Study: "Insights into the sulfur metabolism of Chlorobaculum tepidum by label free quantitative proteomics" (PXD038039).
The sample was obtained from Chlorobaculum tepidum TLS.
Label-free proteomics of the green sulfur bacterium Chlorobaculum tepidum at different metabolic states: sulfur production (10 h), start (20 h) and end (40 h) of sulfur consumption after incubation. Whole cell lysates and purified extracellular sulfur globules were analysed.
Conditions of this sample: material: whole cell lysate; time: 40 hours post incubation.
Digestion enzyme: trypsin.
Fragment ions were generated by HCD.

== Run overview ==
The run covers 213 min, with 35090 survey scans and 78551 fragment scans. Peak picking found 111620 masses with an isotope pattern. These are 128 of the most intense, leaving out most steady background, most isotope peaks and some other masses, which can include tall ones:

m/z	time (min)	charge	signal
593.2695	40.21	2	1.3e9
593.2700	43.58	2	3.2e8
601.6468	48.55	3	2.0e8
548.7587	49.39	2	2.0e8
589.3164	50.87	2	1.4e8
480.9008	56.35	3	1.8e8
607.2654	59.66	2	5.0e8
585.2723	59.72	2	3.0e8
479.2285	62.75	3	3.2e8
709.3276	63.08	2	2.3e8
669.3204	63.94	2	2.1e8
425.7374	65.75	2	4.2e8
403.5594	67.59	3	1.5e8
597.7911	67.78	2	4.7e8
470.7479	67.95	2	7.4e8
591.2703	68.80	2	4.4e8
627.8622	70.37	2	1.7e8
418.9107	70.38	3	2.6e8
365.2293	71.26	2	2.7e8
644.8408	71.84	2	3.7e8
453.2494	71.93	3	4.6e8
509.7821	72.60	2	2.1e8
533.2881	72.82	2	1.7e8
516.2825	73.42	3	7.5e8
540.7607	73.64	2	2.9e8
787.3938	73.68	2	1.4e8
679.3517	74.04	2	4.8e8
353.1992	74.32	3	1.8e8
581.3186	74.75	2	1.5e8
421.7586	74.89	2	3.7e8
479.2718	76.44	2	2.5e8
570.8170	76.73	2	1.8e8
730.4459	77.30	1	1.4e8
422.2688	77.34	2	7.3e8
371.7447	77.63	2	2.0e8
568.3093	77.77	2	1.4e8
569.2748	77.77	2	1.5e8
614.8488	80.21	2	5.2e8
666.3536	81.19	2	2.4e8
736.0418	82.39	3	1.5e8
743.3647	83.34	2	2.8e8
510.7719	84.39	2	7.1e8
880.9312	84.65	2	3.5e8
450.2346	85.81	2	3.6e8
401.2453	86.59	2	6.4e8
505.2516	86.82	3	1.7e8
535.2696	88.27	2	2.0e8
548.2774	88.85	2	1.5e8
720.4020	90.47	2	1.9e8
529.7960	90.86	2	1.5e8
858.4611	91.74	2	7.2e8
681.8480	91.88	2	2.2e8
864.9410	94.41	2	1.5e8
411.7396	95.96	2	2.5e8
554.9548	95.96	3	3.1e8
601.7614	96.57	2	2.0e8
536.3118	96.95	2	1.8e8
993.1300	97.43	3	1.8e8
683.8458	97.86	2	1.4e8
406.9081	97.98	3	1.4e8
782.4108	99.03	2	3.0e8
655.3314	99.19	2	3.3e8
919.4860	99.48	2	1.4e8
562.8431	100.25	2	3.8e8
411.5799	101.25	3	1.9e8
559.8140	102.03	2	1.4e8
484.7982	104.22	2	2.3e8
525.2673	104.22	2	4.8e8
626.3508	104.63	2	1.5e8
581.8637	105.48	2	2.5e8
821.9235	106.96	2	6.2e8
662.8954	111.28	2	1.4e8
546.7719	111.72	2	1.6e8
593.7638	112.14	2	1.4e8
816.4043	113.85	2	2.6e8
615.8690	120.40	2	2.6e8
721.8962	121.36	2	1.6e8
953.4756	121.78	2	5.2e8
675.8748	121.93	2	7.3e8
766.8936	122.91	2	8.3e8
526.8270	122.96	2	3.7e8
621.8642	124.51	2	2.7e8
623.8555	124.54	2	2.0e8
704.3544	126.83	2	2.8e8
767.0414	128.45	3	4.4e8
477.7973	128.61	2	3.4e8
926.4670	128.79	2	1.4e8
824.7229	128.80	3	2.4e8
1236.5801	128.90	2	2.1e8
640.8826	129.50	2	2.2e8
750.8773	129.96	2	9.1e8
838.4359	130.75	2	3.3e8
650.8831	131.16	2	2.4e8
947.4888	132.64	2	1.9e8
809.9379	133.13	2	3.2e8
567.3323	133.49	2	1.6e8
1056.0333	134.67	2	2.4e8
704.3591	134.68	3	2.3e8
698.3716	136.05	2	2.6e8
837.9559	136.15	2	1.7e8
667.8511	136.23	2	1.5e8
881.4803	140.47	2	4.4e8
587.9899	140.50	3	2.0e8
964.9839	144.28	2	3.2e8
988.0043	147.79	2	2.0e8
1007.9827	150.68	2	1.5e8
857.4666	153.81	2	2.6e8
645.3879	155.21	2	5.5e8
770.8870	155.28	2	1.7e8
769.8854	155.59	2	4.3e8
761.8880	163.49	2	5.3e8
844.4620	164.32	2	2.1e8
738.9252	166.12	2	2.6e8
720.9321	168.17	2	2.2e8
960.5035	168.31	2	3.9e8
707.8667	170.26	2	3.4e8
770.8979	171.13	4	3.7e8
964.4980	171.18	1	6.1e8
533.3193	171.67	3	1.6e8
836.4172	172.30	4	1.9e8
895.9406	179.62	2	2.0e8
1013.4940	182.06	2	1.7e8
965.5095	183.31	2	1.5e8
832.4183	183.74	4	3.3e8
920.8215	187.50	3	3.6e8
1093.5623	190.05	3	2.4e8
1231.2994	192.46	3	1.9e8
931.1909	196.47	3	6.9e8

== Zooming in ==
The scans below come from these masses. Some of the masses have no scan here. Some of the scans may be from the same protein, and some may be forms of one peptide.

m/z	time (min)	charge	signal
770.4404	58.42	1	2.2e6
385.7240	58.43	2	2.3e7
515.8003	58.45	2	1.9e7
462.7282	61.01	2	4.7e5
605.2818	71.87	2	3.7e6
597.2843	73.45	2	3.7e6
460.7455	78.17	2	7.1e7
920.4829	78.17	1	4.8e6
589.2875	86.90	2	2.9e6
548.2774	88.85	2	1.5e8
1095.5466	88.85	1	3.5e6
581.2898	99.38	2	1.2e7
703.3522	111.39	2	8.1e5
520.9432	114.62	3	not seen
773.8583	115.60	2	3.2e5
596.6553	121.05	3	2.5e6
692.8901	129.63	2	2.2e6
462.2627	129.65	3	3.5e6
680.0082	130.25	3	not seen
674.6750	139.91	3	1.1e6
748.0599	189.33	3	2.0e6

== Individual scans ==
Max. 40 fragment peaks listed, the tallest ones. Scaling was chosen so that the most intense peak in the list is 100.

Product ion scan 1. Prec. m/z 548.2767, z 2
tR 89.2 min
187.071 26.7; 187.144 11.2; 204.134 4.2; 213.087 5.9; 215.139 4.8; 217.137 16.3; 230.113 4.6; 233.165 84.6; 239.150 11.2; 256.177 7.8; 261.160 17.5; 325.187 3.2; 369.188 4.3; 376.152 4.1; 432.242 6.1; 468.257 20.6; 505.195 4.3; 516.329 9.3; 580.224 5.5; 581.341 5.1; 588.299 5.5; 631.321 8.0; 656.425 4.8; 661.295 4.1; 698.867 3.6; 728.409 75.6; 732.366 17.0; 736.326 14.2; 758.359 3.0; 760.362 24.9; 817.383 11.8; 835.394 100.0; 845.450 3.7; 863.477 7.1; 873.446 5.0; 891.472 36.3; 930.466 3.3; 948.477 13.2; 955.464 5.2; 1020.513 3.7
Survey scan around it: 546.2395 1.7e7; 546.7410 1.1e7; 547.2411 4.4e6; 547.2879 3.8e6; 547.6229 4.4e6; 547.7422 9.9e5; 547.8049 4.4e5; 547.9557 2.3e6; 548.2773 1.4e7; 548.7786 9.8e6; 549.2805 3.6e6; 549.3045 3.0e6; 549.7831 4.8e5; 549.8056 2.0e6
Top candidate: FIVRPDYEG
Certainty: 99%
Source protein: Large ribosomal subunit protein uL16 (rplP, Q8KAH9)
Peaks accounted for:
835.394 y7+
233.165 a2+
728.409 b6+
891.472 b7+
187.071 y2-H2O+
468.257 internal-VRPD
261.160 b2+
736.326 y6+
948.477 y8+
817.383 y7-H2O+
516.329 b4+
256.177 internal-VR
863.477 a7+
213.087 internal-PD
580.224 y5+
369.188 internal-RPD
505.195 internal-PDYE
376.152 internal-PDY
1020.513 b8+
930.466 y8-H2O+

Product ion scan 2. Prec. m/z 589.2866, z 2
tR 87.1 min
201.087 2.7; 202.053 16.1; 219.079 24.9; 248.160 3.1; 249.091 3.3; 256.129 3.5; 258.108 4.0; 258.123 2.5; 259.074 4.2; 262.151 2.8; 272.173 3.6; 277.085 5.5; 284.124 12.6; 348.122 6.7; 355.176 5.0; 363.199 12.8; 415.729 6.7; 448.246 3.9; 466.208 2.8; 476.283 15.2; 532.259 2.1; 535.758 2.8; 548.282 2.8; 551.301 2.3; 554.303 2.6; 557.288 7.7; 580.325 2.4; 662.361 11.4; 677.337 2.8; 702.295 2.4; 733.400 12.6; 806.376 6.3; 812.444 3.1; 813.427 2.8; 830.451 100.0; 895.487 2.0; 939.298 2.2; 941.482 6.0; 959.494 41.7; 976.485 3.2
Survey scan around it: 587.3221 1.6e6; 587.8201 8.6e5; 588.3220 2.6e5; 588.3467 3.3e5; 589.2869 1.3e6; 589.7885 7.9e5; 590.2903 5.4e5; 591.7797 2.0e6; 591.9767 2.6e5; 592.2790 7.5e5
Top candidate: AM[Oxidation]EPAWITSR
Certainty: 99%
Source protein: Large ribosomal subunit protein uL16 (rplP, Q8KAH9)
Peaks accounted for:
830.451 y7+
959.494 y8+
219.079 b2+
476.283 y4+
363.199 y3+
284.124 b3-CH4SO+
733.400 y6+
662.361 y5+
557.288 parent-CH4SO++
415.729 y7++
348.122 b3+
941.482 y8-H2O+
277.085 internal-M[Oxidation]E
355.176 internal-PAW
259.074 internal-M[Oxidation]E-H2O
249.091 internal-M[Oxidation]E-CO
812.444 y7-H2O+
813.427 y7-NH3+
262.151 y2+
258.123 internal-AW
702.295 b6+

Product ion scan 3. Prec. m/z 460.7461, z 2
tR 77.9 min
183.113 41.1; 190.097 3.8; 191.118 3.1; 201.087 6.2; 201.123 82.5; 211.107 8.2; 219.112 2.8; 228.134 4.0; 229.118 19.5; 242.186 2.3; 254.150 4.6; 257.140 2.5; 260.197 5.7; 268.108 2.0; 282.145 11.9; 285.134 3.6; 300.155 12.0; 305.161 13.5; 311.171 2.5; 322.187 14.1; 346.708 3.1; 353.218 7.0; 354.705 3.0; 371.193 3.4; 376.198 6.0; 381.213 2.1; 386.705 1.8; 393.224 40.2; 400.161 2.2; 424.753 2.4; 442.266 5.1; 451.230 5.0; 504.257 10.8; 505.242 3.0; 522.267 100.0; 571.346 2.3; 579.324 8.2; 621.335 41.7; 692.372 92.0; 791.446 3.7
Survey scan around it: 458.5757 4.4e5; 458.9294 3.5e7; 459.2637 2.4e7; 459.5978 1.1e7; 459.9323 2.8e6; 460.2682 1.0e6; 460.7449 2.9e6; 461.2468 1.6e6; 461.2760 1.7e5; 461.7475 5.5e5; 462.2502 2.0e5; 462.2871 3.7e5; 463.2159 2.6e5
Top candidate: EVAVEAFR
Certainty: 99%
Source protein: Large ribosomal subunit protein uL16 (rplP, Q8KAH9)
Peaks accounted for:
522.267 y4+
692.372 y6+
201.123 a2+
621.335 y5+
393.224 y3+
229.118 b2+
322.187 y2+
305.161 y2-NH3+
300.155 b3+
282.145 b3-H2O+
504.257 y4-H2O+
211.107 b2-H2O+
201.087 internal-EA
376.198 y3-NH3+
791.446 y7+
371.193 internal-AVEA
191.118 internal-AF-CO
505.242 y4-NH3+
219.112 internal-AF
311.171 y5++
381.213 b4-H2O+

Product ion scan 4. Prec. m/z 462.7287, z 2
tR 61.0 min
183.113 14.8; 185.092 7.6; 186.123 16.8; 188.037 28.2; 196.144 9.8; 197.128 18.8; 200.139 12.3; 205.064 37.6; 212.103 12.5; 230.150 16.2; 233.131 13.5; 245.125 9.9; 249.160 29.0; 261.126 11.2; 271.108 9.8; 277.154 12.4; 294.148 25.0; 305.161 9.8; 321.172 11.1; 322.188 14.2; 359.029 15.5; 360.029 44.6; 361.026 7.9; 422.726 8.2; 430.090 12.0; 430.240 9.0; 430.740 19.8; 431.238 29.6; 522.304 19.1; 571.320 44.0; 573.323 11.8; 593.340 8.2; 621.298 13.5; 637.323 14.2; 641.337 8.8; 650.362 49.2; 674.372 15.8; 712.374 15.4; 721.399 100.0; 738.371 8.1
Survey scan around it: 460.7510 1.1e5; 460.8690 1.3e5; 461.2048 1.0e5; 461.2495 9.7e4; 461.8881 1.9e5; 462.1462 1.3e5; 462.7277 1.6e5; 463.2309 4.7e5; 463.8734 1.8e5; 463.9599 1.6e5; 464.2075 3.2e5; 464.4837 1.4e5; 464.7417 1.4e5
Top candidate: WTTEIM[Oxidation]K
Certainty: 90%
Source protein: Coenzyme Q-binding protein COQ10 START domain-containing protein (CT0933, Q8KDW1)
Peaks accounted for:
294.148 y2+
230.150 y2-CH4SO+
674.372 y6-CH4SO+
637.323 y5+
573.323 y5-CH4SO+
738.371 y6+
Looks chimeric with: GM[Oxidation]AGATVFR (2+, m/z 463.23): b2+ 205.064, y2+ 322.188, y4+ 522.304, y5+ 593.340, y6+ 650.362, y7+ 721.399

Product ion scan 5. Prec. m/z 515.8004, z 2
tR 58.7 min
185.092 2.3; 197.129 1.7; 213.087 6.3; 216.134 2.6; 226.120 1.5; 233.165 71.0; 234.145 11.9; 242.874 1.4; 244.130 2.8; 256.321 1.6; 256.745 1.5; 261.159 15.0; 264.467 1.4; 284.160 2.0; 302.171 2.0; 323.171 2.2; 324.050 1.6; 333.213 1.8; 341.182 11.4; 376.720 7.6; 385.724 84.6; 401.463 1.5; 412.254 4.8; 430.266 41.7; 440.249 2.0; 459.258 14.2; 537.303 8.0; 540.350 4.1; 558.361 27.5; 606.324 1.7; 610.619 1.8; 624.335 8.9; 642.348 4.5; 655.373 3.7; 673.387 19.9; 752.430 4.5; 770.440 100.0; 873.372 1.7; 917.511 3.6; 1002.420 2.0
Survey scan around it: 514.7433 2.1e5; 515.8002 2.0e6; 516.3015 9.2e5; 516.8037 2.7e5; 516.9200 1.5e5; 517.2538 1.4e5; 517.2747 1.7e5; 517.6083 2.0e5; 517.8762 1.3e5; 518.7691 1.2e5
Top candidate: IFPDKPVSK
Certainty: 99%
Source protein: Large ribosomal subunit protein uL16 (rplP, Q8KAH9)
Peaks accounted for:
770.440 y7+
385.724 y7++
233.165 a2+
430.266 y4+
558.361 y5+
673.387 y6+
261.159 b2+
459.258 y8++
234.145 y2+
341.182 b6-NH3++
624.335 internal-PDKPVS
537.303 internal-PDKPV
376.720 y7-H2O++
213.087 internal-PD
412.254 y4-H2O+
752.430 y7-H2O+
540.350 y5-H2O+
655.373 y6-H2O+
917.511 y8+
244.130 internal-DK
216.134 y2-H2O+
185.092 internal-PD-CO
440.249 internal-DKPV
284.160 internal-PVS
333.213 y3+
197.129 internal-PV

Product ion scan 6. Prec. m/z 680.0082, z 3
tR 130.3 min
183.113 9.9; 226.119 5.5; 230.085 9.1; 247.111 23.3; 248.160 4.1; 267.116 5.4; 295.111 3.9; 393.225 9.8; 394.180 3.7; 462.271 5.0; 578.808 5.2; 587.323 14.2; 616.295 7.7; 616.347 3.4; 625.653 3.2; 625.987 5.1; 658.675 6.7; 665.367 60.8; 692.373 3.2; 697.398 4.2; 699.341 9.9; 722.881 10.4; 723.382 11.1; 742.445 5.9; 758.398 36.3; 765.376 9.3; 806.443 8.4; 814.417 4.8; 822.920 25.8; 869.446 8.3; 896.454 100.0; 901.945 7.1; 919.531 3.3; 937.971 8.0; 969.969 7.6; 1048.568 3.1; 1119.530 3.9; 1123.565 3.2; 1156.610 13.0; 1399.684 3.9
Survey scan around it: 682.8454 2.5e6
Top candidate: VM[Oxidation]FEADGVPREVAVEAFR
Certainty: 99%
Source protein: Large ribosomal subunit protein uL16 (rplP, Q8KAH9)
Peaks accounted for:
896.454 y16++
665.367 y12++
758.398 y14++
822.920 y15++
247.111 b2+
587.323 y10++
1156.610 y10-NH3+
723.382 y13++ 13C
722.881 y13++
183.113 b2-CH4SO+
393.225 y3+
937.971 y17-CH4SO++
969.969 y17++
658.675 parent-CH4SO+++
267.116 internal-M[Oxidation]F-CO
578.808 y10-NH3++
295.111 internal-M[Oxidation]F
394.180 b3+
692.373 y6+

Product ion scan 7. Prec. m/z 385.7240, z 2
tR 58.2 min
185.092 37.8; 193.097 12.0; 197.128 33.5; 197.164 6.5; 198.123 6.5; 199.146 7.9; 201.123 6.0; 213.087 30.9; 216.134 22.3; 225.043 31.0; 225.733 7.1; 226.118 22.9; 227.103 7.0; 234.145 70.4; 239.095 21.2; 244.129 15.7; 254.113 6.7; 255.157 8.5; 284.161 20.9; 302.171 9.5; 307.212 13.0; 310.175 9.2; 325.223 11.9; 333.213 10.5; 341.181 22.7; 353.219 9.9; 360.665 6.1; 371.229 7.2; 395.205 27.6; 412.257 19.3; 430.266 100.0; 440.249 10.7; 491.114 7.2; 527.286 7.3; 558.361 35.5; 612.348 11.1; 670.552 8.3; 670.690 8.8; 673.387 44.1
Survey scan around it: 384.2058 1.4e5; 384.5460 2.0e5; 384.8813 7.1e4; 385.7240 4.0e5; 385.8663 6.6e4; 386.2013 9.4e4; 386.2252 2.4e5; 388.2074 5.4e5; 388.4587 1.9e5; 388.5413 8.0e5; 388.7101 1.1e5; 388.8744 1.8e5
Relative to scan 5, the neutral mass is about 260.15 Da lighter. The two peak together, so the shorter may have broken off the longer in the ion source. Recurring here: that scan's y2+, y3+, y4+, y5+ and y6+.
Top candidate: PDKPVSK
Certainty: 98%
Source protein: Large ribosomal subunit protein uL16 (rplP, Q8KAH9)
Peaks accounted for:
430.266 y4+
234.145 y2+
673.387 y6+
185.092 a2+
558.361 y5+
197.128 internal-PV
213.087 b2+
341.181 b3+
216.134 y2-H2O+
284.161 internal-PVS
412.257 y4-H2O+
244.129 internal-DK
325.223 internal-KPV
440.249 internal-DKPV
333.213 y3+

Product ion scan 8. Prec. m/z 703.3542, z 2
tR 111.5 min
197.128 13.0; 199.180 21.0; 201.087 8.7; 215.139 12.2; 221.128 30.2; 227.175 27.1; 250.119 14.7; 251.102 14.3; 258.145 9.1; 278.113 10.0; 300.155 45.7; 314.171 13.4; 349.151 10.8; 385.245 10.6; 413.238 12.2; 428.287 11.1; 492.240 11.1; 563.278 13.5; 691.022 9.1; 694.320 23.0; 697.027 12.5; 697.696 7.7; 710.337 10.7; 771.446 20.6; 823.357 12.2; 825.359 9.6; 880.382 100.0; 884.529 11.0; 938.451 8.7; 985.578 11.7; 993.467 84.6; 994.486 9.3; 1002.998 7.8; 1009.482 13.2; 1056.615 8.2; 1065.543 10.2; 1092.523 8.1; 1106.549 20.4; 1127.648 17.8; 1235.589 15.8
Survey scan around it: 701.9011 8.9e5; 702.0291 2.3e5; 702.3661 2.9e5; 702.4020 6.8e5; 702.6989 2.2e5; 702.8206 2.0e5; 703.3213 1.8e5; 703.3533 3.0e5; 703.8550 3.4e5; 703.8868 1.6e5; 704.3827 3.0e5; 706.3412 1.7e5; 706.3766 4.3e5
Top candidate: VAEILGEMASETR
Certainty: 99%
Source protein: Coenzyme Q-binding protein COQ10 START domain-containing protein (CT0933, Q8KDW1)
Peaks accounted for:
880.382 y8+
993.467 y9+
300.155 b3+
227.175 internal-IL
694.320 y6+
199.180 internal-IL-CO
1106.549 y10+
1235.589 y11+
563.278 y5+
314.171 internal-AEI
413.238 b4+
823.357 y7+
492.240 y4+
385.245 a4+
201.087 internal-AE
Looks chimeric with: NYAATIIQQNLR (2+, m/z 702.88): b2+ 278.113, b3+ 349.151, y6+ 771.446, y7+ 884.529, y8+ 985.578, y9+ 1056.615, y10+ 1127.648

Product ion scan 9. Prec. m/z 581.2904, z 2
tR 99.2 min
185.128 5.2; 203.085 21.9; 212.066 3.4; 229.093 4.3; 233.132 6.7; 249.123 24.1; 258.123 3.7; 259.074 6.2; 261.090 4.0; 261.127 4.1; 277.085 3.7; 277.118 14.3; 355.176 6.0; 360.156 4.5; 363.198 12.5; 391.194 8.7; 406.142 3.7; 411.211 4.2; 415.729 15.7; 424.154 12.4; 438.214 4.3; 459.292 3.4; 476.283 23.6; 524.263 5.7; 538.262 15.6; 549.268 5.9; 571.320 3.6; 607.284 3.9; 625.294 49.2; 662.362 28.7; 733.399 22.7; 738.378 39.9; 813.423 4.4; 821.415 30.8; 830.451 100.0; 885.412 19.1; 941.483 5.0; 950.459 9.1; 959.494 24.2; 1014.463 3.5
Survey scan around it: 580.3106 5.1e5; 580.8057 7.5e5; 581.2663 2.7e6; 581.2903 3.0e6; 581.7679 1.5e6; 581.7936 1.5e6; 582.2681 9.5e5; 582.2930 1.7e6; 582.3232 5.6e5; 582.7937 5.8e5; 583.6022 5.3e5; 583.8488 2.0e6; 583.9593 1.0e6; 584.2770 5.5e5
Against scan 2, this peptide measures about 15.99 Da lighter. The peaks in common include that scan's y3+, y4+, y5+, y6+, y7+, y7++ and y8+. Shifted by that mass: that scan's b2+ to 203.085.
Top candidate: AMEPAWITSR
Certainty: 99%
Source protein: Large ribosomal subunit protein uL16 (rplP, Q8KAH9)
Peaks accounted for:
830.451 y7+
662.362 y5+
959.494 y8+
476.283 y4+
733.399 y6+
203.085 b2+
415.729 y7++
363.198 y3+
355.176 internal-PAW
941.483 y8-H2O+
813.423 y7-NH3+
261.090 internal-ME
258.123 internal-AW
Looks chimeric with: FEM[Oxidation]LSFTDR (2+, m/z 581.27): b2+ 277.118, y3+ 391.194, b3+ 424.154, y4+ 538.262, y5+ 625.294, y6+ 738.378, y7+ 885.412

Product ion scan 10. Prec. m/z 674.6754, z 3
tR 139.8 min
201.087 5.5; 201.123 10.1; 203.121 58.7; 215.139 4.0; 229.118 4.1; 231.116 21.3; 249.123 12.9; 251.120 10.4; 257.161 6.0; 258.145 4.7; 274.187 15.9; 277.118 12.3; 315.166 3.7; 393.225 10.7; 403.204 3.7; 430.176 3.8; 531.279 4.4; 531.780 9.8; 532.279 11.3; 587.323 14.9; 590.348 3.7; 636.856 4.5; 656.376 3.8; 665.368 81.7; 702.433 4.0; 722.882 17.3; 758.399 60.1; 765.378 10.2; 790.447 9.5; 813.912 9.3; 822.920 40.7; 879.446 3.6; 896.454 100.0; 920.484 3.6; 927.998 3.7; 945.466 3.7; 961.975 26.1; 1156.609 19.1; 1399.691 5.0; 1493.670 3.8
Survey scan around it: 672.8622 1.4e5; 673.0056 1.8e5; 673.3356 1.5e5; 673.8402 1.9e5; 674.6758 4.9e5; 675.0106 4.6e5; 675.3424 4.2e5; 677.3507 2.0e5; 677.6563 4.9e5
Against scan 6, the neutral mass is about 16.00 Da lighter. Recurring here: scan 6's y3+, y10++, y12++, y13++, y14++, y15++ and y16++. Shifted by that mass, divided by the ion's charge: scan 6's b2+ to 231.116, y17++ to 961.975.
Top candidate: VMFEADGVPREVAVEAFR
Certainty: 99%
Source protein: Large ribosomal subunit protein uL16 (rplP, Q8KAH9)
Peaks accounted for:
896.454 y16++
665.368 y12++
758.399 y14++
203.121 a2+
822.920 y15++
961.975 y17++
231.116 b2+
1156.609 y10-NH3+
722.882 y13++
587.323 y10++
249.123 internal-FE-CO
277.118 internal-FE
393.225 y3+
201.123 internal-EV-CO
813.912 y15-H2O++
201.087 internal-EA
636.856 y11++
229.118 internal-EV
920.484 y8+

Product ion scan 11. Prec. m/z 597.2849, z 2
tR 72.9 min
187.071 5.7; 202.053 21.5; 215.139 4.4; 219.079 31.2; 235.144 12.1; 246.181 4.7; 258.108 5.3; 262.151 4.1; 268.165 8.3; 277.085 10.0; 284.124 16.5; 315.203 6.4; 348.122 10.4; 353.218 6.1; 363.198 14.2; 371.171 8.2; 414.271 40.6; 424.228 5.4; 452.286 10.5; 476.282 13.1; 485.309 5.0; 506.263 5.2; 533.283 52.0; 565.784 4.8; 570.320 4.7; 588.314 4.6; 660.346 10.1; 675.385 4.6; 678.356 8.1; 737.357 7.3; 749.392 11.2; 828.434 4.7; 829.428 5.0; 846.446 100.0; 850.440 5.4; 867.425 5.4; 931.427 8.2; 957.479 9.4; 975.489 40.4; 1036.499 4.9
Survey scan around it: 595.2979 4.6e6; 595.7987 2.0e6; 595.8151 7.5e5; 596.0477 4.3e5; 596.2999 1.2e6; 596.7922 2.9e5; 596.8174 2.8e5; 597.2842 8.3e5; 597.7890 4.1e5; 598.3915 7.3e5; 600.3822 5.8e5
Compared with scan 2, the neutral mass is about 16.00 Da heavier. Recurring here: that scan's b2+, b3+, y2+, y3+ and y4+. Shifted by that mass: that scan's y5+ to 678.356, y6+ to 749.392, y7+ to 846.446, y8+ to 975.489.
Top candidate: AM[Oxidation]EPAW[Oxidation]ITSR
Certainty: 90%
Source protein: Large ribosomal subunit protein uL16 (rplP, Q8KAH9)
Peaks accounted for:
846.446 y7+
975.489 y8+
219.079 b2+
284.124 b3-CH4SO+
363.198 y3+
476.282 y4+
749.392 y6+
348.122 b3+
660.346 y5-H2O+
277.085 internal-M[Oxidation]E
957.479 y8-H2O+
371.171 internal-PAW[Oxidation]
678.356 y5+
828.434 y7-H2O+
215.139 internal-IT
262.151 y2+

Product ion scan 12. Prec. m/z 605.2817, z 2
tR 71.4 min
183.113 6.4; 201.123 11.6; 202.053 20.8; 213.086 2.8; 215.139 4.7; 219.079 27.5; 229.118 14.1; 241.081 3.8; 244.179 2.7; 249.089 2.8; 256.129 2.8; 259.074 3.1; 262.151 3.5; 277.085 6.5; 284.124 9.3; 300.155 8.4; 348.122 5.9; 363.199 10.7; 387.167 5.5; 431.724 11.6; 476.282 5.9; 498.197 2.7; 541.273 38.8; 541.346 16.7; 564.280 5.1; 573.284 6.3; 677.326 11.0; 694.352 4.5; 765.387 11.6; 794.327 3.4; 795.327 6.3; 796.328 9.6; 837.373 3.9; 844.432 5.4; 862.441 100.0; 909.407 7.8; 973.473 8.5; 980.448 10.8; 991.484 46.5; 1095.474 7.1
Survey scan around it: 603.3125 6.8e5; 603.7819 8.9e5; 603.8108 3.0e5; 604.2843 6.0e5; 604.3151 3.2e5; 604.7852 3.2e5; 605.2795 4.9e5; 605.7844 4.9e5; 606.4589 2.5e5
Relative to scan 11, this peptide measures about 15.99 Da heavier. Recurring here: scan 11's b2+, b3+, y2+, y3+ and y4+. Moved by the same mass: that scan's y5+ to 694.352, y6+ to 765.387, y7+ to 862.441, y8+ to 991.484.
Top candidate: AM[Oxidation]EPAW[Dioxidation]ITSR
Certainty: 90%
Source protein: Large ribosomal subunit protein uL16 (rplP, Q8KAH9)
Peaks accounted for:
862.441 y7+
991.484 y8+
219.079 b2+
431.724 y7++
765.387 y6+
677.326 y5-NH3+
363.199 y3+
284.124 b3-CH4SO+
973.473 y8-H2O+
277.085 internal-M[Oxidation]E
573.284 parent-CH4SO++
476.282 y4+
348.122 b3+
387.167 internal-PAW[Dioxidation]
844.432 y7-H2O+
215.139 internal-IT
694.352 y5+
262.151 y2+
259.074 internal-M[Oxidation]E-H2O
249.089 internal-M[Oxidation]E-CO
498.197 b5-H2O+

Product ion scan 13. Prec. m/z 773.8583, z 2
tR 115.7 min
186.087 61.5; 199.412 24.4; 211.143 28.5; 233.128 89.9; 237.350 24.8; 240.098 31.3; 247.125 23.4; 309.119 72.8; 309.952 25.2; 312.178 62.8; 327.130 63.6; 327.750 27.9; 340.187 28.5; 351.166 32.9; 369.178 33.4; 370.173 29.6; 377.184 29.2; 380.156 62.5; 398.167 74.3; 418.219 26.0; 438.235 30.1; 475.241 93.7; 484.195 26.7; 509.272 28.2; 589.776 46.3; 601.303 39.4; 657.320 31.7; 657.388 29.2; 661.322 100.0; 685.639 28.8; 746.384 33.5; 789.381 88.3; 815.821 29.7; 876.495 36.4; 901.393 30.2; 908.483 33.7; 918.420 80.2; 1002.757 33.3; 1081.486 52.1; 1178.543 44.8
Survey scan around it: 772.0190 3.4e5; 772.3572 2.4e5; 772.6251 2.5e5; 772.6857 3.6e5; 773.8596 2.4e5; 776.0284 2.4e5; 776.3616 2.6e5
Top candidate: [Gln->pyro-Glu]-QLSGPYEQWYHR
Certainty: 99%
Source protein: Coenzyme Q-binding protein COQ10 START domain-containing protein (CT0933, Q8KDW1)
Peaks accounted for:
661.322 y4+
475.241 y3+
789.381 y5+
918.420 y6+
312.178 y2+
1081.486 y7+
589.776 y8++
1178.543 y8+
369.178 b4+
351.166 b4-H2O+
901.393 y6-NH3+

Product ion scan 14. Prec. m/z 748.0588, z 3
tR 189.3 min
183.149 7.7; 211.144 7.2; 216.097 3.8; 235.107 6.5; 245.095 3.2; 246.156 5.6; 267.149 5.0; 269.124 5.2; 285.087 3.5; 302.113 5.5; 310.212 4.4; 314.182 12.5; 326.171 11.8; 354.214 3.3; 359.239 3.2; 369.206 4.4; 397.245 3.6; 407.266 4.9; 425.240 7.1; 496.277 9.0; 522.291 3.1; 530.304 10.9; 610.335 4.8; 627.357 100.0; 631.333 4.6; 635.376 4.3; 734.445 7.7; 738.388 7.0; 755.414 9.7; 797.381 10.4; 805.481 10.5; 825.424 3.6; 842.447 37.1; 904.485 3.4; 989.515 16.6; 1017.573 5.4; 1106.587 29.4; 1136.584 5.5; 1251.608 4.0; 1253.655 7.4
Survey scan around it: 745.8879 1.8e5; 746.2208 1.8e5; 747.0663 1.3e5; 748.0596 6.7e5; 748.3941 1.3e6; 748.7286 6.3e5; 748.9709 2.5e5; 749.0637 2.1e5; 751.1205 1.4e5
Top candidate: LPVPIDVAWDFFSQPGNLAR
Certainty: 99%
Source protein: Coenzyme Q-binding protein COQ10 START domain-containing protein (CT0933, Q8KDW1)
Peaks accounted for:
627.357 y6+
842.447 y8+
1106.587 b10+
989.515 y9+
314.182 y6++
326.171 internal-PID
530.304 y5+
805.481 b8+
755.414 y7+
496.277 internal-PIDVA
183.149 a2+
734.445 b7+
1253.655 b11+
211.144 b2+
425.240 internal-VPID
738.388 y7-NH3+
235.107 internal-FS
246.156 y2+
302.113 internal-WD
1136.584 y10+
269.124 internal-PGN
407.266 b4+
610.335 y6-NH3+
310.212 b3+
635.376 b6+
1251.608 y11+
216.097 internal-SQ
825.424 y8-NH3+
359.239 y3+
522.291 internal-PVPID

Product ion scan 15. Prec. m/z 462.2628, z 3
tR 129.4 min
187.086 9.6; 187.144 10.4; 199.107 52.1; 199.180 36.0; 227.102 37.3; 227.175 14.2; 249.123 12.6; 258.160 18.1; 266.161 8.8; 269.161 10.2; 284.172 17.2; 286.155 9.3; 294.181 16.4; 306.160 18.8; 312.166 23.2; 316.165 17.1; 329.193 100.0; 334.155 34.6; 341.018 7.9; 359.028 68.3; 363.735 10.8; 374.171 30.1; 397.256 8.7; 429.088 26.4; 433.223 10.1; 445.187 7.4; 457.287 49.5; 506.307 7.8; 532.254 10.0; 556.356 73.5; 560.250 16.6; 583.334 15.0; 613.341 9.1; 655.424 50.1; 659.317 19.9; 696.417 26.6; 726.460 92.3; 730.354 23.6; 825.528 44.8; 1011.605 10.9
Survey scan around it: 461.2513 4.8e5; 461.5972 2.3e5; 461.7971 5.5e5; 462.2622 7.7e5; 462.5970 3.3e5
Top candidate: PEFWVAVVKPGR
Certainty: 99%
Source protein: Large ribosomal subunit protein uL16 (rplP, Q8KAH9)
Peaks accounted for:
329.193 y3+
726.460 y7+
556.356 y5+
199.107 a2+
655.424 y6+
457.287 y4+
825.528 y8+
227.102 b2+
334.155 internal-FW
374.171 b3+
730.354 b6+
312.166 y3-NH3+
659.317 b5+
306.160 internal-FW-CO
258.160 internal-WV-CO
560.250 b4+
1011.605 y9+
363.735 y7++
433.223 internal-FWV
532.254 a4+
286.155 internal-WV
506.307 y9++

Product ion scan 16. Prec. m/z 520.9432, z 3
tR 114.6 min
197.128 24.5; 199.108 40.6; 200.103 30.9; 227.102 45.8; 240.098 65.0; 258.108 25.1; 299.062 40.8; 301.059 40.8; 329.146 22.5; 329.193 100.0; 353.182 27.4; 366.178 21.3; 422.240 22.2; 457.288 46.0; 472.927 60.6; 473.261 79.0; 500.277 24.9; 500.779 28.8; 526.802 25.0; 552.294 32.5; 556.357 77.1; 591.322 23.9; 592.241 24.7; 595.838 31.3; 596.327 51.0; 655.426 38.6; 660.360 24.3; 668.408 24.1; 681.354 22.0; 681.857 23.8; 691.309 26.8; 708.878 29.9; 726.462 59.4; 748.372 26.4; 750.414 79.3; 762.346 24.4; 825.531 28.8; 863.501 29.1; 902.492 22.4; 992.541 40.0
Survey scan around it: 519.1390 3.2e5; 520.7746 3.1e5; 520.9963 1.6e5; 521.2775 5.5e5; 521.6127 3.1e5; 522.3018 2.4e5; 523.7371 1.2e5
Compared with scan 15, this peptide measures about 176.04 Da heavier. The peaks in common include scan 15's y3+, y4+, y5+, y6+, y7+ and y8+.
Top candidate: GSPEFW[Dioxidation]VAVVKPGR
Certainty: 90%
Source protein: Large ribosomal subunit protein uL16 (rplP, Q8KAH9)
Peaks accounted for:
329.193 y3+
473.261 y12+++ 13C
556.357 y5+
472.927 y12+++
726.462 y7+
457.288 y4+
655.426 y6+
595.838 y10++
825.531 y8+
691.309 internal-PEFW[Dioxidation]V
592.241 internal-PEFW[Dioxidation]
762.346 internal-PEFW[Dioxidation]VA
660.360 y11++

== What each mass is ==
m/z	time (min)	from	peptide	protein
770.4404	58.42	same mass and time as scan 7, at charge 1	PDKPVSK	rplP
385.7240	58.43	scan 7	PDKPVSK	rplP
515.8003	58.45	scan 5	IFPDKPVSK	rplP
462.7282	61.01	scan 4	WTTEIM[Oxidation]K	Coenzyme Q-binding protein COQ10 START domain-containing protein (Q8KDW1)
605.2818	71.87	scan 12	AM[Oxidation]EPAW[Dioxidation]ITSR	rplP
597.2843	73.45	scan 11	AM[Oxidation]EPAW[Oxidation]ITSR	rplP
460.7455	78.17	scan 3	EVAVEAFR	rplP
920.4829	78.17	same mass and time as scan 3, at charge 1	EVAVEAFR	rplP
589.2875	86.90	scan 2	AM[Oxidation]EPAWITSR	rplP
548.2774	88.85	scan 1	FIVRPDYEG	rplP
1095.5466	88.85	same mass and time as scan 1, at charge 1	FIVRPDYEG	rplP
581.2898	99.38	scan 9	AMEPAWITSR	rplP
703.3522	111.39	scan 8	VAEILGEMASETR	Coenzyme Q-binding protein COQ10 START domain-containing protein (Q8KDW1)
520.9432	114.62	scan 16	GSPEFW[Dioxidation]VAVVKPGR	rplP
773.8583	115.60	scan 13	[Gln->pyro-Glu]-QLSGPYEQWYHR	Coenzyme Q-binding protein COQ10 START domain-containing protein (Q8KDW1)
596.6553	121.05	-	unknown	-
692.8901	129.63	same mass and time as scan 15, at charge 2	PEFWVAVVKPGR	rplP
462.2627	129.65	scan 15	PEFWVAVVKPGR	rplP
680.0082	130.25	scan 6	VM[Oxidation]FEADGVPREVAVEAFR	rplP
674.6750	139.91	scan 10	VMFEADGVPREVAVEAFR	rplP
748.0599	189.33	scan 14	LPVPIDVAWDFFSQPGNLAR	Coenzyme Q-binding protein COQ10 START domain-containing protein (Q8KDW1)

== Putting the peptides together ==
- Scans 1, 2, 3, 5, 6, 7, 9, 10, 11, 12, 15 and 16: 8 peptides of Large ribosomal subunit protein uL16 (rplP, Q8KAH9). These scans cover residues 36-45, 68-76, 88-119 and 131-139 of its 139 residues.
- Scans 4, 8, 13 and 14: 4 peptides of Coenzyme Q-binding protein COQ10 START domain-containing protein (CT0933, Q8KDW1). These scans cover residues 12-31, 70-76, 87-98 and 147-159 of its 159 residues.